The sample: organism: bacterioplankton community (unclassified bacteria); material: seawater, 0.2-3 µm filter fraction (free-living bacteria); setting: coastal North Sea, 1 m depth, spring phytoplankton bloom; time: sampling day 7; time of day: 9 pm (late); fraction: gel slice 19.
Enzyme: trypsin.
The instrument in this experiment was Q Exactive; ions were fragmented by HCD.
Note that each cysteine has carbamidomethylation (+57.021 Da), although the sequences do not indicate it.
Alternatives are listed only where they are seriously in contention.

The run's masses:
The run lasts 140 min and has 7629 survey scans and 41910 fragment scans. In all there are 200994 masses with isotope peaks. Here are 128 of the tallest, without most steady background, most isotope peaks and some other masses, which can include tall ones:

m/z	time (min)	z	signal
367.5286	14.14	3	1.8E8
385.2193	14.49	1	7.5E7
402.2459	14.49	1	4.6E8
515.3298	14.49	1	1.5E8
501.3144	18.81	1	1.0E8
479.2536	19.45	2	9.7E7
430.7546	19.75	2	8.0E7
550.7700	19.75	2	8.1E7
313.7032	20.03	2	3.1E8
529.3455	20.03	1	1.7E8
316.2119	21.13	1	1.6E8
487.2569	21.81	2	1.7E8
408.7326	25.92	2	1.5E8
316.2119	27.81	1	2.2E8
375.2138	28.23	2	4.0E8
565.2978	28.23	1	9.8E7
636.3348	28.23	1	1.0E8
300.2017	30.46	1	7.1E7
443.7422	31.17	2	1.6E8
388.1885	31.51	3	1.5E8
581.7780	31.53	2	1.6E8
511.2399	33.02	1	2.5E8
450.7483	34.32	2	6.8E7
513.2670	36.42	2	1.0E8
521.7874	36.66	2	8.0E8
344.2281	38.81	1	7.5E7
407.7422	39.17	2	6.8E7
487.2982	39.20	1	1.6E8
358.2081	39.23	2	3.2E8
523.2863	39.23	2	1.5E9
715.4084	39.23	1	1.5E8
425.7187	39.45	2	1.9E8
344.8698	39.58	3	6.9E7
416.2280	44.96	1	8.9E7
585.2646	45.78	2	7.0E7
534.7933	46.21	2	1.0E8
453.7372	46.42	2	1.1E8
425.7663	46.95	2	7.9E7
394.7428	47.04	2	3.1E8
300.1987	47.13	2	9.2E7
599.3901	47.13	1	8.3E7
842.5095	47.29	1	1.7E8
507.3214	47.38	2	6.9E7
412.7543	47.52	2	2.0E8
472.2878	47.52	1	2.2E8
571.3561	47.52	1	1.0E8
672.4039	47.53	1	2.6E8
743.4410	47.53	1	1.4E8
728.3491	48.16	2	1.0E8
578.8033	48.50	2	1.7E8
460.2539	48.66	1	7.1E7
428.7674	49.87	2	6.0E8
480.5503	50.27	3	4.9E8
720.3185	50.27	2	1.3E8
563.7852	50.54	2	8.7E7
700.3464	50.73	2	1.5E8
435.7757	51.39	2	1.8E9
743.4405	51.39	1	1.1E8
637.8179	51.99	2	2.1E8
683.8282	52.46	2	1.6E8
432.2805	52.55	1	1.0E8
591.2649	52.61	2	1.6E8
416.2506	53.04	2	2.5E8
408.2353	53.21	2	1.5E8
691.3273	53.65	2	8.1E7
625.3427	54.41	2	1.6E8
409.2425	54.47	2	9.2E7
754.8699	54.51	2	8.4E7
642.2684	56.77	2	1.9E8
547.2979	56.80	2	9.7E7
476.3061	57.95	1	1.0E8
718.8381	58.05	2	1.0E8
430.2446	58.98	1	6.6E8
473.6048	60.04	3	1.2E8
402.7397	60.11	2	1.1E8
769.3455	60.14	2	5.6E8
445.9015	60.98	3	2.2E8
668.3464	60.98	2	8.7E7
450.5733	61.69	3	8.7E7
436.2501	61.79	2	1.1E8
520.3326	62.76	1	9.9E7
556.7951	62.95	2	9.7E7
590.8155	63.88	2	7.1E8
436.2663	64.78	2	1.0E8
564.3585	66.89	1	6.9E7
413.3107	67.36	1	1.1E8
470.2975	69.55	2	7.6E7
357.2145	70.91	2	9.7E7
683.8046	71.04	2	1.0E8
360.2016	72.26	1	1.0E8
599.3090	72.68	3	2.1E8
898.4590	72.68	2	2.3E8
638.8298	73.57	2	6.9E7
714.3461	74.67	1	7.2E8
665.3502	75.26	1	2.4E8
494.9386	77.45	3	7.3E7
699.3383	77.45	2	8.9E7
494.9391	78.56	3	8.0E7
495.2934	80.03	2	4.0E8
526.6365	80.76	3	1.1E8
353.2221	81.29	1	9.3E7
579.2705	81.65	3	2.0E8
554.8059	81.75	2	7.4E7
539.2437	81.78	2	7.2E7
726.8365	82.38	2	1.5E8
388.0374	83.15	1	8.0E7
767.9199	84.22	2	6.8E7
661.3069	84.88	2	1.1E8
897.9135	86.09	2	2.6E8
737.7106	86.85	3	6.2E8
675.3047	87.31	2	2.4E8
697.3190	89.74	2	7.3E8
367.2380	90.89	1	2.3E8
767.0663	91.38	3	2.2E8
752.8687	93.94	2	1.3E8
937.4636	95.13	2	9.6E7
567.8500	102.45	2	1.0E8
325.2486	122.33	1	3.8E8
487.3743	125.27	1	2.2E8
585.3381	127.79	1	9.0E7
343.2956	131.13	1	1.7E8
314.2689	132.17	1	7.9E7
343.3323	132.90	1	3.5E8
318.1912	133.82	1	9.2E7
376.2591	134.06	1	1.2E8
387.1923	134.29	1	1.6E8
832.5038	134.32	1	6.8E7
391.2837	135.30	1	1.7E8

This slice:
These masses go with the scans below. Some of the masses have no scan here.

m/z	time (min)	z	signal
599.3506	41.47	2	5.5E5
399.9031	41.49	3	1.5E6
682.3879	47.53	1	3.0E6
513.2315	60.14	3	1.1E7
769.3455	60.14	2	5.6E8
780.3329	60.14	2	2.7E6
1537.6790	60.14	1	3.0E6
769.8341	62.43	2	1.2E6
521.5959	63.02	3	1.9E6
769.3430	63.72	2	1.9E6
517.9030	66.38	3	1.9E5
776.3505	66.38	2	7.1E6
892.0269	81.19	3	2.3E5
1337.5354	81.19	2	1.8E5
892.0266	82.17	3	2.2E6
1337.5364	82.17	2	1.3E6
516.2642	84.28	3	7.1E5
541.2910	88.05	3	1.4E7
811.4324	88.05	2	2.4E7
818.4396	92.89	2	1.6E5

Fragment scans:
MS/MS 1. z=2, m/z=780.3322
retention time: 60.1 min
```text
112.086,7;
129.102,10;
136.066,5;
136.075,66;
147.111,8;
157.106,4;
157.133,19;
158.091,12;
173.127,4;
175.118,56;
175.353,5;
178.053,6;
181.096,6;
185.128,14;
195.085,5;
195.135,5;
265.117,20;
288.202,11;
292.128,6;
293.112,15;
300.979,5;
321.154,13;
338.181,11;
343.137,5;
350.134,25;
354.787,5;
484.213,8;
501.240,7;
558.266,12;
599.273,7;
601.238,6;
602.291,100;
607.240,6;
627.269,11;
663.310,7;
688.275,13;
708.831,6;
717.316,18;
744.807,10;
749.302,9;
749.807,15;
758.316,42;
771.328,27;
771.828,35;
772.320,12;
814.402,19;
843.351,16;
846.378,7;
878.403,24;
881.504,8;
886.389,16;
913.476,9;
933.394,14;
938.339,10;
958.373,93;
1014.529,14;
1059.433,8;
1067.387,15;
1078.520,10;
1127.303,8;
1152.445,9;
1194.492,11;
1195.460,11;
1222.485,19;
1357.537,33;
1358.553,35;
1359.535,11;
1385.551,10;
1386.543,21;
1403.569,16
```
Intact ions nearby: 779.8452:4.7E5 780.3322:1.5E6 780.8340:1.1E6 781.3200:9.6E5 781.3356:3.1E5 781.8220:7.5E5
Leading candidate: ALYQESEDTYYR plus a sodium ion in place of a proton (+21.982 Da), site not determined, strong, 90%
Annotated peaks: 602.291 is y4; 958.373 is b8; 136.075 is Imm-Y; 175.118 is y1; 771.828 is precursor-NH3(2+); 1357.537 is y10-H2O; 771.328 is precursor-H2O(2+); 265.117 is int. TY; 157.133 is a2; 1222.485 is b10; 717.316 is y5; 843.351 is b7; 1067.387 is y8-NH3; 933.394 is y7; 185.128 is b2; 688.275 is y10(2+); 321.154 is y2-NH3; 158.091 is y1-NH3; 1195.460 is y9-NH3; 627.269 is b5; 1194.492 is a10; 338.181 is y2; 1385.551 is b11; 744.807 is y11(2+); 484.213 is y3-NH3; 1059.433 is b9; 112.086 is Imm-R-NH3; 501.240 is y3; 292.128 is int. YQ; 157.106 is y1-H2O

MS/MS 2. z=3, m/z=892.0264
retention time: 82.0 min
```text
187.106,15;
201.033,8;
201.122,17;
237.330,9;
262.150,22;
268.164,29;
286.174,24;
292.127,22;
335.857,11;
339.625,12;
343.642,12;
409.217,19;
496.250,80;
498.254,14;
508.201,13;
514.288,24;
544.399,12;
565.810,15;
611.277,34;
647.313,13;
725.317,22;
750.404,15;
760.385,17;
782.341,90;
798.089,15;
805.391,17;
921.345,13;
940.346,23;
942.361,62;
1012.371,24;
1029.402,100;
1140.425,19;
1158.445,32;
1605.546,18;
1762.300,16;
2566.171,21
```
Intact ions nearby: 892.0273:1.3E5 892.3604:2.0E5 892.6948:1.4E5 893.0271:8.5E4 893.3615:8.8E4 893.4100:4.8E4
Leading candidate: VSVLDTYQYDDGCESCGNDSFSR, very strong, 99%
Annotated peaks: 1029.402 is y9; 782.341 is y7; 496.250 is y4; 942.361 is y8; 611.277 is y5; 1158.445 is y10; 268.164 is b3-H2O; 286.174 is b3; 1012.371 is y9-NH3; 514.288 is b5; 725.317 is y6; 292.127 is int. YQ; 262.150 is y2; 409.217 is y3; 1140.425 is y10-H2O; 1605.546 is y14; 760.385 is b7-H2O; 187.106 is b2; 508.201 is int. DTYQ

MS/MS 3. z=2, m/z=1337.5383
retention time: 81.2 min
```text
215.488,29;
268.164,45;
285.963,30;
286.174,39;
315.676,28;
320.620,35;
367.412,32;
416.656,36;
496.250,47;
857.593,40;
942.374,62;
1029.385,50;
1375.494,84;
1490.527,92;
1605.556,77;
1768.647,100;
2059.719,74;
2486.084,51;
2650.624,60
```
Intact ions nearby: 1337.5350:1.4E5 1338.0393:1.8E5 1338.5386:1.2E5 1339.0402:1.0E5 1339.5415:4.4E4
The same neutral mass as scan 2, in a different charge state. Recurring here: that scan's b3, y4, y8 and y14.
Leading candidate: VSVLDTYQYDDGCESCGNDSFSR, strong, 90%
Annotated peaks: 1768.647 is y15; 1490.527 is y13; 1375.494 is y12; 1605.556 is y14; 2059.719 is y17; 942.374 is y8; 496.250 is y4; 268.164 is b3-H2O; 286.174 is b3

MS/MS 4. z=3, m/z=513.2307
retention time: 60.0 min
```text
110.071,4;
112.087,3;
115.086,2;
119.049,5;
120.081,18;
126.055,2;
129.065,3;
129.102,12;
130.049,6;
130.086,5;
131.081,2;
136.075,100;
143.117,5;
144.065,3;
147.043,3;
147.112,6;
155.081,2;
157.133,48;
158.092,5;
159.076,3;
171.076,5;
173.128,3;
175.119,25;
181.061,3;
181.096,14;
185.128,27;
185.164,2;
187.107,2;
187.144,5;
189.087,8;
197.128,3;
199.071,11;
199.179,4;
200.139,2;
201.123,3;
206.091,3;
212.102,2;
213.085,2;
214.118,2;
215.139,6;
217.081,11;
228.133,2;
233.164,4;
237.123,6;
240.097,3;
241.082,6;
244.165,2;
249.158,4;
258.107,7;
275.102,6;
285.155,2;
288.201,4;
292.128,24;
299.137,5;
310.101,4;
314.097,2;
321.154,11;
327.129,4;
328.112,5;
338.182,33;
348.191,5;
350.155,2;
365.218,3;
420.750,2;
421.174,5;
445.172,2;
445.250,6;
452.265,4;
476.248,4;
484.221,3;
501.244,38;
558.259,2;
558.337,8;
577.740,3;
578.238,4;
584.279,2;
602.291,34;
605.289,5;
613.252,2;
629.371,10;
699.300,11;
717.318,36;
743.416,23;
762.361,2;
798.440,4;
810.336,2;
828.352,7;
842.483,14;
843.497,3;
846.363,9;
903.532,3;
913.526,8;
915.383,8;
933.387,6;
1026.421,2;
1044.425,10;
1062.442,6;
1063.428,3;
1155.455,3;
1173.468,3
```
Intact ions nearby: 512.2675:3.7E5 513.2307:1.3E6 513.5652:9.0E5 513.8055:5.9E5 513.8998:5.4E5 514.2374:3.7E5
Relative to scan 1, the neutral mass is about 21.98 Da lighter. Shared peaks include scan 1's b2, y1, y2, y3, y4, y5 and y7. Shifted by that mass: that scan's b5 to 605.289.
Leading candidate: ALYQESEDTYYR, very strong, 99%
Annotated peaks: 136.075 is Imm-Y; 157.133 is a2; 501.244 is y3; 717.318 is y5; 602.291 is y4; 338.182 is y2; 185.128 is b2; 175.119 is y1; 292.128 is int. YQ; 217.081 is int. ES; 321.154 is y2-NH3; 199.071 is int. ES-H2O; 1044.425 is y8-H2O; 846.363 is y6; 915.383 is y7-H2O; 189.087 is int. ES-CO; 258.107 is int. QE; 828.352 is y6-H2O; 933.387 is y7; 1062.442 is y8; 348.191 is b3; 158.092 is y1-NH3; 605.289 is b5; 421.174 is int. YQE; 476.248 is b4; 484.221 is y3-NH3; 1173.468 is y9-NH3; 112.087 is Imm-R-NH3; 240.097 is int. QE-H2O; 350.155 is y5-H2O(2+); 584.279 is y4-H2O

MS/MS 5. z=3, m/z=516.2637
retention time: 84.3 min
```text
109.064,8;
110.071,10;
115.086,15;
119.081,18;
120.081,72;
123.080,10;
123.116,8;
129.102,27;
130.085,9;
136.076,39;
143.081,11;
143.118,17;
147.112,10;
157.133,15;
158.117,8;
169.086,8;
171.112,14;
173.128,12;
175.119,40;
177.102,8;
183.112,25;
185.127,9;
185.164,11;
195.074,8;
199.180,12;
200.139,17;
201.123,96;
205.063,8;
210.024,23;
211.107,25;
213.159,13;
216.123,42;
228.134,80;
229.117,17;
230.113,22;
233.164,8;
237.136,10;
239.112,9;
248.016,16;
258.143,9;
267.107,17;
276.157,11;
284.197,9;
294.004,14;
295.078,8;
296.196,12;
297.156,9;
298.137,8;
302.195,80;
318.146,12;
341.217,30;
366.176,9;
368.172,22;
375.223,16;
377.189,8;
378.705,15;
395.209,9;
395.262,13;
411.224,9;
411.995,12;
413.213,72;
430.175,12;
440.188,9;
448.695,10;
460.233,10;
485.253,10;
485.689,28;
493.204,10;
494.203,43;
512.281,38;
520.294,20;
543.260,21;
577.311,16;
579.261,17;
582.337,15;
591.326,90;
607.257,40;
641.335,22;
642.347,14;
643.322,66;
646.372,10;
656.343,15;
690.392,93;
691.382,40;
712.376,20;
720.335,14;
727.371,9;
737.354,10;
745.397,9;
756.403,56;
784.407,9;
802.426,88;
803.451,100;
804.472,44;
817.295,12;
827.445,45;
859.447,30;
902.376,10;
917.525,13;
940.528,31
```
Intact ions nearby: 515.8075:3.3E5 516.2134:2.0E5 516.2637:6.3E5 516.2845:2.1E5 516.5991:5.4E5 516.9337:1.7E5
Leading candidate: AAM(+15.99)M(+15.99)GILALMVHEK, very strong, 99%
Annotated peaks: 413.213 is y3; 643.322 is y5; 756.403 is y6; 827.445 is y7; 607.257 is b6; 512.281 is y4; 940.528 is y8; 129.102 is y1-H2O; 543.260 is b6-CH4SO; 579.261 is a6; 115.086 is a2; 656.343 is b7-CH4SO; 378.705 is y6(2+); 720.335 is b7; 430.175 is b5-CH4SO; 143.081 is b2; 276.157 is y2; 147.112 is y1; 110.071 is Imm-H; 130.085 is y1-NH3; 258.143 is y2-H2O

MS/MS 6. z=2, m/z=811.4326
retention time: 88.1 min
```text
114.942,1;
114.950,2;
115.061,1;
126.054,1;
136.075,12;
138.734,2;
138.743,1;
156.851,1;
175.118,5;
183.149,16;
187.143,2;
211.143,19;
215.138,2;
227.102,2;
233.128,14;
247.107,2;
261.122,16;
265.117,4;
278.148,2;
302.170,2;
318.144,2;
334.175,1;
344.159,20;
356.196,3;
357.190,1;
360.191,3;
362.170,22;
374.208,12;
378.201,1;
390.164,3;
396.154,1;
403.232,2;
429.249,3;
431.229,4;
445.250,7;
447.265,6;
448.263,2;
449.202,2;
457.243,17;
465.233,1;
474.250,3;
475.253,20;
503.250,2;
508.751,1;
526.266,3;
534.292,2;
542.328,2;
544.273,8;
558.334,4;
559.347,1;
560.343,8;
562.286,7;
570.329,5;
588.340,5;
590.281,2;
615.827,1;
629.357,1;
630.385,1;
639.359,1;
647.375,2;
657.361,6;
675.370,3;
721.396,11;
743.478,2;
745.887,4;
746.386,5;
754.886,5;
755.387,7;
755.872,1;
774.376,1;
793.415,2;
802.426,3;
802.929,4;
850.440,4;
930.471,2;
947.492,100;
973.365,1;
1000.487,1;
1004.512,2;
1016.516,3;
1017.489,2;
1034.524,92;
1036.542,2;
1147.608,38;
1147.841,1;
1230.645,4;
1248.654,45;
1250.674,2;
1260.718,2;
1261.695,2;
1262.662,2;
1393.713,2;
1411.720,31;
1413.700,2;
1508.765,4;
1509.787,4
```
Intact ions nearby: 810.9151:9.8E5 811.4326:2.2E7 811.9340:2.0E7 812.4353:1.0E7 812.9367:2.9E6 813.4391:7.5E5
Leading candidate: LPYTLSPEYLAAQR, very strong, 99%
Annotated peaks: 947.492 is y8; 1034.524 is y9; 1248.654 is b11; 1147.608 is y10; 1411.720 is y12; 362.170 is int. PYT; 475.253 is b4; 344.159 is int. PYT-H2O; 211.143 is b2; 457.243 is b4-H2O; 261.122 is int. PY; 183.149 is a2; 233.128 is int. PY-CO; 136.075 is Imm-Y; 374.208 is b3; 721.396 is y6; 560.343 is a5; 562.286 is int. PYTLS; 755.387 is y13(2+) iso1; 445.250 is y4; 657.361 is b6-H2O; 175.118 is y1; 746.386 is y13-H2O(2+) iso1; 754.886 is y13(2+); 570.329 is b5-H2O; 588.340 is b5; 1508.765 is y13; 558.334 is y5; 850.440 is y7; 745.887 is y13-H2O(2+); 802.929 is precursor-H2O(2+) iso1; 265.117 is int. YT; 1230.645 is b11-H2O; 390.164 is int. PEY; 675.370 is b6; 360.191 is int. YTL-H2O; 474.250 is y8(2+); 802.426 is precursor-H2O(2+); 356.196 is b3-H2O; 1016.516 is y9-H2O; 930.471 is y8-NH3; 215.138 is int. TL; 1393.713 is y12-H2O; 302.170 is int. TLS; 227.102 is int. PE; 1017.489 is y9-NH3; 647.375 is a6; 187.143 is int. TL-CO; 503.250 is int. PEYL; 247.107 is int. YT-H2O; 465.233 is int. YTLS; 378.201 is int. YTL; 357.190 is y3-NH3; 615.827 is y11-H2O(2+)

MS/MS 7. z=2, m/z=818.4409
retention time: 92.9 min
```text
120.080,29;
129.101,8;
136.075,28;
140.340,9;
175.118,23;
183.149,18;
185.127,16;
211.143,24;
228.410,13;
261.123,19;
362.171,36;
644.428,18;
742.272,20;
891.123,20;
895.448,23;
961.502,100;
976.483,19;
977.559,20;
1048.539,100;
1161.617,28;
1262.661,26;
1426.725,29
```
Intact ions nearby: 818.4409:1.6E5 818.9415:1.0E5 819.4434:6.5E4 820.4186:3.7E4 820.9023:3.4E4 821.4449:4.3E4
Leading candidate: LPYTLSPE(+14.02)YLAAQR, very weak, 35%; else something unlisted, moderate, 65%
Annotated peaks: 1048.539 is y9; 961.502 is y8; 362.171 is int. PYT; 136.075 is Imm-Y; 1161.617 is y10; 1262.661 is b11; 211.143 is b2; 175.118 is y1; 261.123 is int. PY; 183.149 is a2; 185.127 is int. LA

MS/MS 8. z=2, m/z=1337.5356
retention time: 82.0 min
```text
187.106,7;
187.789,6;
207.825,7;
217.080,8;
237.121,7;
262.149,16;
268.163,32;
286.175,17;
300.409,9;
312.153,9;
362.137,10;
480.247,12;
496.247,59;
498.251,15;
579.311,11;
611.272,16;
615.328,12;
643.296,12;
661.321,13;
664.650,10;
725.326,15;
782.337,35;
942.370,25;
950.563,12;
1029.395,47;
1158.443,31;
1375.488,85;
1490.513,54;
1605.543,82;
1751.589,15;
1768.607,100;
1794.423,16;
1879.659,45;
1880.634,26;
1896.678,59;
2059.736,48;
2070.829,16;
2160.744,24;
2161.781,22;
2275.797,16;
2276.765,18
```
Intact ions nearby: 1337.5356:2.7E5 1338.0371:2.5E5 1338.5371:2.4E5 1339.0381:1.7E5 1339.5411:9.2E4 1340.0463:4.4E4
Same neutral mass as scan 2, at another charge and at about the same time. Recurring here: that scan's y4, y5, y6, y7, y8, y9, y10 and y14.
Leading candidate: VSVLDTYQYDDGCESCGNDSFSR, very strong, 99%
Annotated peaks: 1768.607 is y15; 1375.488 is y12; 1605.543 is y14; 1896.678 is y16; 496.247 is y4; 1490.513 is y13; 2059.736 is y17; 1029.395 is y9; 1879.659 is y16-NH3; 782.337 is y7; 268.163 is b3-H2O; 1158.443 is y10; 942.370 is y8; 2160.744 is y18; 2161.781 is b19-NH3; 286.175 is b3; 262.149 is y2; 611.272 is y5; 2275.797 is y19; 1751.589 is y15-NH3; 725.326 is y6; 615.328 is b6; 217.080 is int. DT; 187.106 is b2

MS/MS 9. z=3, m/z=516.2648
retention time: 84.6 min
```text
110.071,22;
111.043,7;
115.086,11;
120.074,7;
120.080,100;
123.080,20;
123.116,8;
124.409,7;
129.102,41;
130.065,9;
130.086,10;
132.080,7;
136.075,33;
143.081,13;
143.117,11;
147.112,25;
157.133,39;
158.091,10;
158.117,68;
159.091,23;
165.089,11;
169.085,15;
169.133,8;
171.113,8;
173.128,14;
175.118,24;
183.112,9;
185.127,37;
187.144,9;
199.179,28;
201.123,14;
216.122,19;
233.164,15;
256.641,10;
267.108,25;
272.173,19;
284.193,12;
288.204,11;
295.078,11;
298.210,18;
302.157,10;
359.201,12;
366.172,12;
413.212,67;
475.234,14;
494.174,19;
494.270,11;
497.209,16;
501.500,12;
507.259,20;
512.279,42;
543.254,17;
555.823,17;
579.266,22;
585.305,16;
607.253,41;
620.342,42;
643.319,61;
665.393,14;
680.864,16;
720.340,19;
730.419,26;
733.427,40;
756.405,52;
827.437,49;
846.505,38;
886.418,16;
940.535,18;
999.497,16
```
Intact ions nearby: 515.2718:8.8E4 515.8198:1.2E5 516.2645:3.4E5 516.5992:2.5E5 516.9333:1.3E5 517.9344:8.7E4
Same precursor as scan 5 and at about the same time. The peaks in common include that scan's b7, y1, y3, y4, y5, y6, y7 and y8.
Leading candidate: AAM(+15.99)M(+15.99)GILALMVHEK, very strong, 99%
Annotated peaks: 413.212 is y3; 643.319 is y5; 756.405 is y6; 827.437 is y7; 512.279 is y4; 607.253 is b6; 129.102 is y1-H2O; 147.112 is y1; 110.071 is Imm-H; 720.340 is b7; 494.174 is b5; 940.535 is y8; 298.210 is int. ILA; 543.254 is b6-CH4SO; 555.823 is y10(2+); 143.081 is b2; 494.270 is y4-H2O; 115.086 is a2; 130.086 is y1-NH3; 256.641 is y4(2+)

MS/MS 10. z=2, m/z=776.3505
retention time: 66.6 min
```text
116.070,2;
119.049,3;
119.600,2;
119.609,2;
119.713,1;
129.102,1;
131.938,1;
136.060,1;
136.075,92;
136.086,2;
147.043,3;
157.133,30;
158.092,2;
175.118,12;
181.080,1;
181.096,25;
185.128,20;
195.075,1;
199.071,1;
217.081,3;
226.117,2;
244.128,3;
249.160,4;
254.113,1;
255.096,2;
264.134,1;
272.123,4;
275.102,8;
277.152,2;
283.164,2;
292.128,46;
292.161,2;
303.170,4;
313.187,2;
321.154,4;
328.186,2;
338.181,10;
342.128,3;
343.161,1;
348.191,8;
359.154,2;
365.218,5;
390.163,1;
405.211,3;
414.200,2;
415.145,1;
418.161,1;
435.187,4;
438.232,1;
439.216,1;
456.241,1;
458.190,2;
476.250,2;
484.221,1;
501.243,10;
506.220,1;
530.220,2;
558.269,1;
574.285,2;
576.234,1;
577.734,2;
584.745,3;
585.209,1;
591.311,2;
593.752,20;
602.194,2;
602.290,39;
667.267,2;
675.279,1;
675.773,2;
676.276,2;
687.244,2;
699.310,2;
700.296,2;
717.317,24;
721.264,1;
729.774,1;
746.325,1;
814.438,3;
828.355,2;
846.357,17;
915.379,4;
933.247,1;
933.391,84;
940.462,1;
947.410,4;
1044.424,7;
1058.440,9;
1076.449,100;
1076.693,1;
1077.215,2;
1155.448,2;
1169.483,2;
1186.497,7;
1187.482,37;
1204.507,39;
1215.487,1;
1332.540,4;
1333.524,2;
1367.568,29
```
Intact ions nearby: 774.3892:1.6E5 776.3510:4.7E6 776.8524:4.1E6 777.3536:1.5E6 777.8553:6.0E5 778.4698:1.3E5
Relative to scan 4, the neutral mass is about 14.02 Da heavier. The peaks in common include that scan's b4, y1, y2, y3, y4, y5, y6 and y7. Moved by the same mass: that scan's y8 to 1076.449.
Leading candidate: ALYQE(+14.02)SEDTYYR, strong, 90%
Annotated peaks: 1076.449 is y8; 136.075 is Imm-Y; 933.391 is y7; 292.128 is int. YQ; 602.290 is y4; 1204.507 is y9; 1187.482 is y9-NH3; 157.133 is a2; 1367.568 is y10; 717.317 is y5; 185.128 is b2; 593.752 is y9-H2O(2+); 846.357 is y6; 175.118 is y1; 501.243 is y3; 338.181 is y2; 1058.440 is y8-H2O; 348.191 is b3; 1186.497 is y9-H2O; 435.187 is int. YQE(+14.02); 321.154 is y2-NH3; 272.123 is int. QE(+14.02); 249.160 is int. LY-CO; 915.379 is y7-H2O; 244.128 is int. QE(+14.02)-CO; 217.081 is int. SE; 405.211 is int. LYQ; 277.152 is int. LY; 828.355 is y6-H2O; 676.276 is y10-NH3(2+) iso1; 458.190 is y7-H2O(2+); 675.773 is y10-NH3(2+); 699.310 is y5-H2O; 158.092 is y1-NH3; 476.250 is b4; 530.220 is y8-NH3(2+); 700.296 is y5-NH3; 359.154 is int. QE(+14.02)S; 484.221 is y3-NH3; 264.134 is int. YQ-CO; 254.113 is int. QE(+14.02)-H2O; 675.279 is y10-H2O(2+); 199.071 is int. SE-H2O

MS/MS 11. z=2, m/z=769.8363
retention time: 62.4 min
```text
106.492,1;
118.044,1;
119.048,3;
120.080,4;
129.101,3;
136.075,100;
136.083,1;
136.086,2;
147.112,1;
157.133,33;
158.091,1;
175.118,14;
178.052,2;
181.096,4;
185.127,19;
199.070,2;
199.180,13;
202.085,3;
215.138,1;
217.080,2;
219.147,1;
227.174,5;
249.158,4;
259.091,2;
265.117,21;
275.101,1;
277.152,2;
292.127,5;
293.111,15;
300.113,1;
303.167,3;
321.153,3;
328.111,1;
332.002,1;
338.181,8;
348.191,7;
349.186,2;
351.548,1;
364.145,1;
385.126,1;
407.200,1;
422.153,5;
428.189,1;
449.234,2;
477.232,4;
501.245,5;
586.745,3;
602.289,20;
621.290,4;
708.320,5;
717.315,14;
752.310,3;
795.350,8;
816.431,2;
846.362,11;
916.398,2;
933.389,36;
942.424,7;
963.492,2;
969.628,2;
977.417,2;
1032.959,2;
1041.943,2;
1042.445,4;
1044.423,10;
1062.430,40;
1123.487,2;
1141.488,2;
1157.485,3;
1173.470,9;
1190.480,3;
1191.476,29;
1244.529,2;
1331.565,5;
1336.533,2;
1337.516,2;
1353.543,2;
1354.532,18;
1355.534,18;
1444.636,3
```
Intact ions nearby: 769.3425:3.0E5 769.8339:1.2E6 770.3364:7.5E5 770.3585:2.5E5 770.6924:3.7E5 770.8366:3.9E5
Compared with scan 4, this peptide measures about 0.99 Da heavier. Recurring here: scan 4's y1, y2, y3, y4, y5, y6, y7 and y8. Shifted by that mass: scan 4's b4 to 477.232.
Leading candidate: ALYQ(+0.98)ESEDTYYR, very strong, 99%
Annotated peaks: 136.075 is Imm-Y; 1062.430 is y8; 933.389 is y7; 157.133 is a2; 1191.476 is y9; 265.117 is int. TY; 602.289 is y4; 185.127 is b2; 1355.534 is y10 iso1; 1354.532 is y10; 293.111 is int. YQ(+0.98); 717.315 is y5; 175.118 is y1; 846.362 is y6; 1044.423 is y8-H2O; 1173.470 is y9-H2O; 338.181 is y2; 348.191 is b3; 422.153 is int. YQ(+0.98)E; 501.245 is y3; 477.232 is b4; 249.158 is int. LY-CO; 321.153 is y2-NH3; 259.091 is int. Q(+0.98)E; 277.152 is int. LY; 217.080 is int. ES; 449.234 is a4; 1337.516 is y10-NH3; 199.070 is int. ES-H2O; 1336.533 is y10-H2O; 158.091 is y1-NH3

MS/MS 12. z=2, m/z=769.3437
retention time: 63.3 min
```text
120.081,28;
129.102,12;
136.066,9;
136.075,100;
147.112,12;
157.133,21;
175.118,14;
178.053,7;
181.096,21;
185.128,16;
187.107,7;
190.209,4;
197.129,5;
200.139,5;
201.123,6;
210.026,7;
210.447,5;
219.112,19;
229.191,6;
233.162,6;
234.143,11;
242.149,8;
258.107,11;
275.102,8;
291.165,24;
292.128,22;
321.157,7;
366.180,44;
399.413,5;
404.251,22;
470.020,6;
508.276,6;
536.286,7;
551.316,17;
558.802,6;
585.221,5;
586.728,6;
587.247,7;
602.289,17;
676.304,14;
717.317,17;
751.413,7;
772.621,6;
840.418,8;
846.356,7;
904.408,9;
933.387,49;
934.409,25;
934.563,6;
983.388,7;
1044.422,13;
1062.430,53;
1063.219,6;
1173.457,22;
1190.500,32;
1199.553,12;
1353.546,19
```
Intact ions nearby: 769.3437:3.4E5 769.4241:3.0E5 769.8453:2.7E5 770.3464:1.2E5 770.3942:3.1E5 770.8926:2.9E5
The same neutral mass as scan 4, in a different charge state, but 3 min later. Shared peaks include scan 4's b2, y1, y4, y5, y6, y7 and y8.
Leading candidate: ALYQESEDTYYR, very strong, 99%
Annotated peaks: 136.075 is Imm-Y; 1062.430 is y8; 933.387 is y7; 1173.457 is y9-NH3; 292.128 is int. YQ; 157.133 is a2; 1353.546 is y10; 602.289 is y4; 717.317 is y5; 185.128 is b2; 175.118 is y1; 1044.422 is y8-H2O; 258.107 is int. QE; 321.157 is y2-NH3; 846.356 is y6

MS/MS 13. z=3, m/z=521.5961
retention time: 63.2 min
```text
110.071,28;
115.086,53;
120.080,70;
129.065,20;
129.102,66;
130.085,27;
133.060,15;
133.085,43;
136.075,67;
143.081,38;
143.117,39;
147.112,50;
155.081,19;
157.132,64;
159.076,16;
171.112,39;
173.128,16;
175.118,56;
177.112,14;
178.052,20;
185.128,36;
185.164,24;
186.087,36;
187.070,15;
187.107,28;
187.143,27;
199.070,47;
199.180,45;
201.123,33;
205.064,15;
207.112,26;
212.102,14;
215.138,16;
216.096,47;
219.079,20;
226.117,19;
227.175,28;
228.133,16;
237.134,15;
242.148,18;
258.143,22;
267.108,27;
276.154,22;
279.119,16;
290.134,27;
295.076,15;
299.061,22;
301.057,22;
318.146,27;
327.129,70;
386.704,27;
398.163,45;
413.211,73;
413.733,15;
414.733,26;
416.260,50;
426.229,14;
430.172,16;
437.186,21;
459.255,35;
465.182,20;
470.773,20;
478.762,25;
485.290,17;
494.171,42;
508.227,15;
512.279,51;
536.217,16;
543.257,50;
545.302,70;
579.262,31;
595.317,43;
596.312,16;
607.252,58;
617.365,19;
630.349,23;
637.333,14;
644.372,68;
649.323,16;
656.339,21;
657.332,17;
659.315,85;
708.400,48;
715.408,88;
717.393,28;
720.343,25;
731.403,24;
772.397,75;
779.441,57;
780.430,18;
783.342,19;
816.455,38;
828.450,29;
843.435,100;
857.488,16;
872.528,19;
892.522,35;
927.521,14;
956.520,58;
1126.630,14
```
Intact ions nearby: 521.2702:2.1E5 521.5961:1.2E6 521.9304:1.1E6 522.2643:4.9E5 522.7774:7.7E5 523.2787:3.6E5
Compared with scan 9, this peptide measures about 15.99 Da heavier. Shared peaks include scan 9's b2, b5, b6, b7, y1, y3 and y4. Shifted by that mass: scan 9's y5 to 659.315, y6 to 772.397, y7 to 843.435, y8 to 956.520.
Leading candidate: AAMM(+31.99)GILALM(+15.99)VHEK, moderate, 65%; else AAM(+31.99)MGILALM(+15.99)VHEK, very weak, 25%
The doubt is over which residue is modified.
Annotated peaks under the best match: 843.435 is y7; 659.315 is y5; 772.397 is y6; 413.211 is y3; 129.102 is y1-H2O; 607.252 is b6; 956.520 is y8; 779.441 is y7-CH4SO; 115.086 is a2; 512.279 is y4; 147.112 is y1; 708.400 is y6-CH4SO; 595.317 is y5-CH4SO; 494.171 is b5; 143.081 is b2; 892.522 is y8-CH4SO; 579.262 is a6; 110.071 is Imm-H; 386.704 is y6(2+); 130.085 is y1-NH3; 207.112 is y3(2+); 478.762 is y8(2+); 720.343 is b7; 276.154 is y2; 258.143 is y2-H2O; 465.182 is int. MM(+31.99)GI; 1126.630 is y10

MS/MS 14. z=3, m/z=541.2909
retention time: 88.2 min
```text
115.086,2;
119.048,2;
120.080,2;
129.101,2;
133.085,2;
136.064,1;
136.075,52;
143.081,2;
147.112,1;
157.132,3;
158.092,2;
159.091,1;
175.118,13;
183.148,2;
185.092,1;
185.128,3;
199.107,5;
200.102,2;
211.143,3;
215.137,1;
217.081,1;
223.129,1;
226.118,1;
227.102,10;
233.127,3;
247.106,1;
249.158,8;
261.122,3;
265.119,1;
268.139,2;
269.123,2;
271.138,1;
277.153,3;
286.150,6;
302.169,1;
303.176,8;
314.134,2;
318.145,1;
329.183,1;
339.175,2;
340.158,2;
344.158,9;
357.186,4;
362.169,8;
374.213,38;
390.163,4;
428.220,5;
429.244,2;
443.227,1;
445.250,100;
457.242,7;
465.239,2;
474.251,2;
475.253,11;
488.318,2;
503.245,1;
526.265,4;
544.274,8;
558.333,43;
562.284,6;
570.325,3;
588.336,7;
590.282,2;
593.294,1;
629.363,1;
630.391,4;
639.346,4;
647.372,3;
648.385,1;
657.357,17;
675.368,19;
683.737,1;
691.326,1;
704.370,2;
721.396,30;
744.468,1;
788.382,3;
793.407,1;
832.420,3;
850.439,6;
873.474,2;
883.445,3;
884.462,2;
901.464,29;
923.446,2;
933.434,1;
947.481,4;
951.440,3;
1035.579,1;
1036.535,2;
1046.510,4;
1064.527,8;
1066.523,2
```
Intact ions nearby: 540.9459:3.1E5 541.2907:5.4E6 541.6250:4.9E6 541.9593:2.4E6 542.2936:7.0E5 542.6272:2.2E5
The same neutral mass as scan 6, in a different charge state and at about the same time. Shared peaks include scan 6's b5, b6, y1, y4, y5, y6, y7 and y8(2+).
Leading candidate: LPYTLSPEYLAAQR, very strong, 99%
Annotated peaks: 445.250 is y4; 136.075 is Imm-Y; 558.333 is y5; 721.396 is y6; 901.464 is b8; 675.368 is b6; 657.357 is b6-H2O; 175.118 is y1; 475.253 is b4; 227.102 is int. PE; 344.158 is int. PYT-H2O; 249.158 is int. YL-CO; 1064.527 is b9; 362.169 is int. PYT; 303.176 is y2; 588.336 is b5; 457.242 is b4-H2O; 850.439 is y7; 286.150 is y2-NH3; 562.284 is int. PYTLS; 199.107 is int. PE-CO; 428.220 is y4-NH3; 390.163 is int. PEY; 1046.510 is b9-H2O; 357.186 is y3-NH3; 647.372 is a6; 883.445 is b8-H2O; 261.122 is int. PY; 233.127 is int. PY-CO; 832.420 is y7-H2O; 570.325 is b5-H2O; 185.128 is int. LA; 157.132 is int. LA-CO; 277.153 is int. YL; 211.143 is b2; 183.148 is a2; 474.251 is y8(2+); 314.134 is int. SPE; 465.239 is y8-H2O(2+); 158.092 is y1-NH3; 1036.535 is a9; 704.370 is y6-NH3; 143.081 is int. AA; 115.086 is int. AA-CO; 200.102 is int. AQ; 503.245 is int. PEYL; 215.137 is int. TL; 302.169 is int. TLS; 265.119 is int. YT; 271.138 is int. AAQ; 223.129 is y4(2+); 247.106 is int. YT-H2O; 185.092 is int. SP

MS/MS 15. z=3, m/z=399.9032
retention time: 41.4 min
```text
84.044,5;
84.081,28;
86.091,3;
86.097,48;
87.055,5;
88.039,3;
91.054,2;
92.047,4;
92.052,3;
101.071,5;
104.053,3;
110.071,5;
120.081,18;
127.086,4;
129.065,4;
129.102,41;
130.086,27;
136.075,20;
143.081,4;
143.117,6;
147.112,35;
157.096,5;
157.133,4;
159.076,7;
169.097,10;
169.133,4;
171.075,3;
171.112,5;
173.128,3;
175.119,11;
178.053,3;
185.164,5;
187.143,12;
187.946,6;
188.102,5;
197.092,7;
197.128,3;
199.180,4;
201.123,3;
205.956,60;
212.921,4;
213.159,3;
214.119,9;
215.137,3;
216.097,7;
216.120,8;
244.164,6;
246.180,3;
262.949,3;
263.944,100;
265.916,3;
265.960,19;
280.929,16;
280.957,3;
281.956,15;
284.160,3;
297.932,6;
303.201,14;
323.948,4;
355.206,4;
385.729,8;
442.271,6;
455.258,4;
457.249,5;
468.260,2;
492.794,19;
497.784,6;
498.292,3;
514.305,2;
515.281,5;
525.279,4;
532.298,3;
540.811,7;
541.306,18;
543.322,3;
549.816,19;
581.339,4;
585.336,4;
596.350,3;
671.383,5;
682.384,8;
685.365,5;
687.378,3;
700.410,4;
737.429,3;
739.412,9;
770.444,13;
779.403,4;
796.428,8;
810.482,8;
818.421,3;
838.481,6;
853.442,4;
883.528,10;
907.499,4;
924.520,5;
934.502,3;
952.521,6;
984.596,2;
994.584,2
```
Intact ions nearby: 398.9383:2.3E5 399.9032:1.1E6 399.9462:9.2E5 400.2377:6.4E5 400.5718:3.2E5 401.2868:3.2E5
Leading candidate: VNTLVRPDGVK, very strong, 99%
Annotated peaks: 86.097 is Imm-L/I; 129.102 is y1-H2O; 147.112 is y1; 84.081 is Imm-K-NH3; 130.086 is y1-NH3; 549.816 is y10(2+); 492.794 is y9(2+); 541.306 is y10-NH3(2+); 303.201 is y3; 770.444 is y7; 883.528 is y8; 214.119 is b2; 385.729 is y7(2+); 540.811 is y10-H2O(2+); 197.092 is b2-NH3; 952.521 is b9; 442.271 is y8(2+); 87.055 is Imm-N; 671.383 is y6; 924.520 is a9; 515.281 is y5; 88.039 is Imm-D; 246.180 is y2; 934.502 is b9-H2O

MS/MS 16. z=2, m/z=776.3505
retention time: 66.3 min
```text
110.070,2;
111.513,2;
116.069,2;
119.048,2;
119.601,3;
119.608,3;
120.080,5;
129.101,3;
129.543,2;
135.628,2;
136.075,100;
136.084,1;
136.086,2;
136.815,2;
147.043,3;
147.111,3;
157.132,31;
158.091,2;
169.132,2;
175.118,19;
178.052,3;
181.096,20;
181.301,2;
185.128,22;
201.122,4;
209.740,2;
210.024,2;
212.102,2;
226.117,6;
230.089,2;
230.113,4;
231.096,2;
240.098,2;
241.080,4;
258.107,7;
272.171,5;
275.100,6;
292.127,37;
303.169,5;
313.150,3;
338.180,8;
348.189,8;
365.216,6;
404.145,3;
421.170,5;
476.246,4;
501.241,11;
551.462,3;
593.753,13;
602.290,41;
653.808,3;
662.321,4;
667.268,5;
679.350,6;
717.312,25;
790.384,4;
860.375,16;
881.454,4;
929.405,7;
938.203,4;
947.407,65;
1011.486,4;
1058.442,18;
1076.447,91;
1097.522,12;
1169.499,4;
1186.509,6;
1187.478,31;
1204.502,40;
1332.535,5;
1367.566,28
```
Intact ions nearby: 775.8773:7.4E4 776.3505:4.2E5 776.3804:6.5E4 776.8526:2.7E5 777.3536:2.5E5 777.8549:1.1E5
The same precursor as scan 10 and at about the same time. A modification may sit on another residue here, which would move the fragments between the two sites. Recurring here: scan 10's y1, y2, y3, y4, y5, y8, y9 and y10.
Leading candidate: ALYQESE(+14.02)DTYYR, strong, 90%
Annotated peaks: 136.075 is Imm-Y; 1076.447 is y8; 947.407 is y7; 602.290 is y4; 1204.502 is y9; 292.127 is int. YQ; 157.132 is a2; 1187.478 is y9-NH3; 1367.566 is y10; 717.312 is y5; 185.128 is b2; 175.118 is y1; 1058.442 is y8-H2O; 860.375 is y6; 593.753 is y9-H2O(2+); 501.241 is y3; 348.189 is b3; 338.180 is y2; 929.405 is y7-H2O; 258.107 is int. QE; 421.170 is int. YQE; 476.246 is b4; 230.113 is int. QE-CO; 231.096 is int. SE(+14.02); 158.091 is y1-NH3; 240.098 is int. QE-H2O

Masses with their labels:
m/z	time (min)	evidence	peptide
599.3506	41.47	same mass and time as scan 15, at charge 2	VNTLVRPDGVK
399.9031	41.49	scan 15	VNTLVRPDGVK
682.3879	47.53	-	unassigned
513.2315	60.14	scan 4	ALYQESEDTYYR
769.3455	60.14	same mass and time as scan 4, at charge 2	ALYQESEDTYYR
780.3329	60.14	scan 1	ALYQESEDTYYR and a sodium ion in place of a proton (+21.982 Da), position not fixed by the fragments
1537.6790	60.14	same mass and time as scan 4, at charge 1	ALYQESEDTYYR
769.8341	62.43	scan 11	ALYQ(+0.98)ESEDTYYR
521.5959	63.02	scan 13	AAMM(+31.99)GILALM(+15.99)VHEK (site uncertain)
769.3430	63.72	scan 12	ALYQESEDTYYR
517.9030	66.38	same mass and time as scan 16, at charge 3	ALYQESE(+14.02)DTYYR
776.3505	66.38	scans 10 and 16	ALYQE(+14.02)SEDTYYR
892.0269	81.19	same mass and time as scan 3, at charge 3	VSVLDTYQYDDGCESCGNDSFSR
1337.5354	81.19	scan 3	VSVLDTYQYDDGCESCGNDSFSR
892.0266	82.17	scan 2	VSVLDTYQYDDGCESCGNDSFSR
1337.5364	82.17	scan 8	VSVLDTYQYDDGCESCGNDSFSR
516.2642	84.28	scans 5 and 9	AAM(+15.99)M(+15.99)GILALMVHEK
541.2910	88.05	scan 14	LPYTLSPEYLAAQR
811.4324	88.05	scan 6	LPYTLSPEYLAAQR
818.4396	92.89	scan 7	LPYTLSPE(+14.02)YLAAQR (only a guess)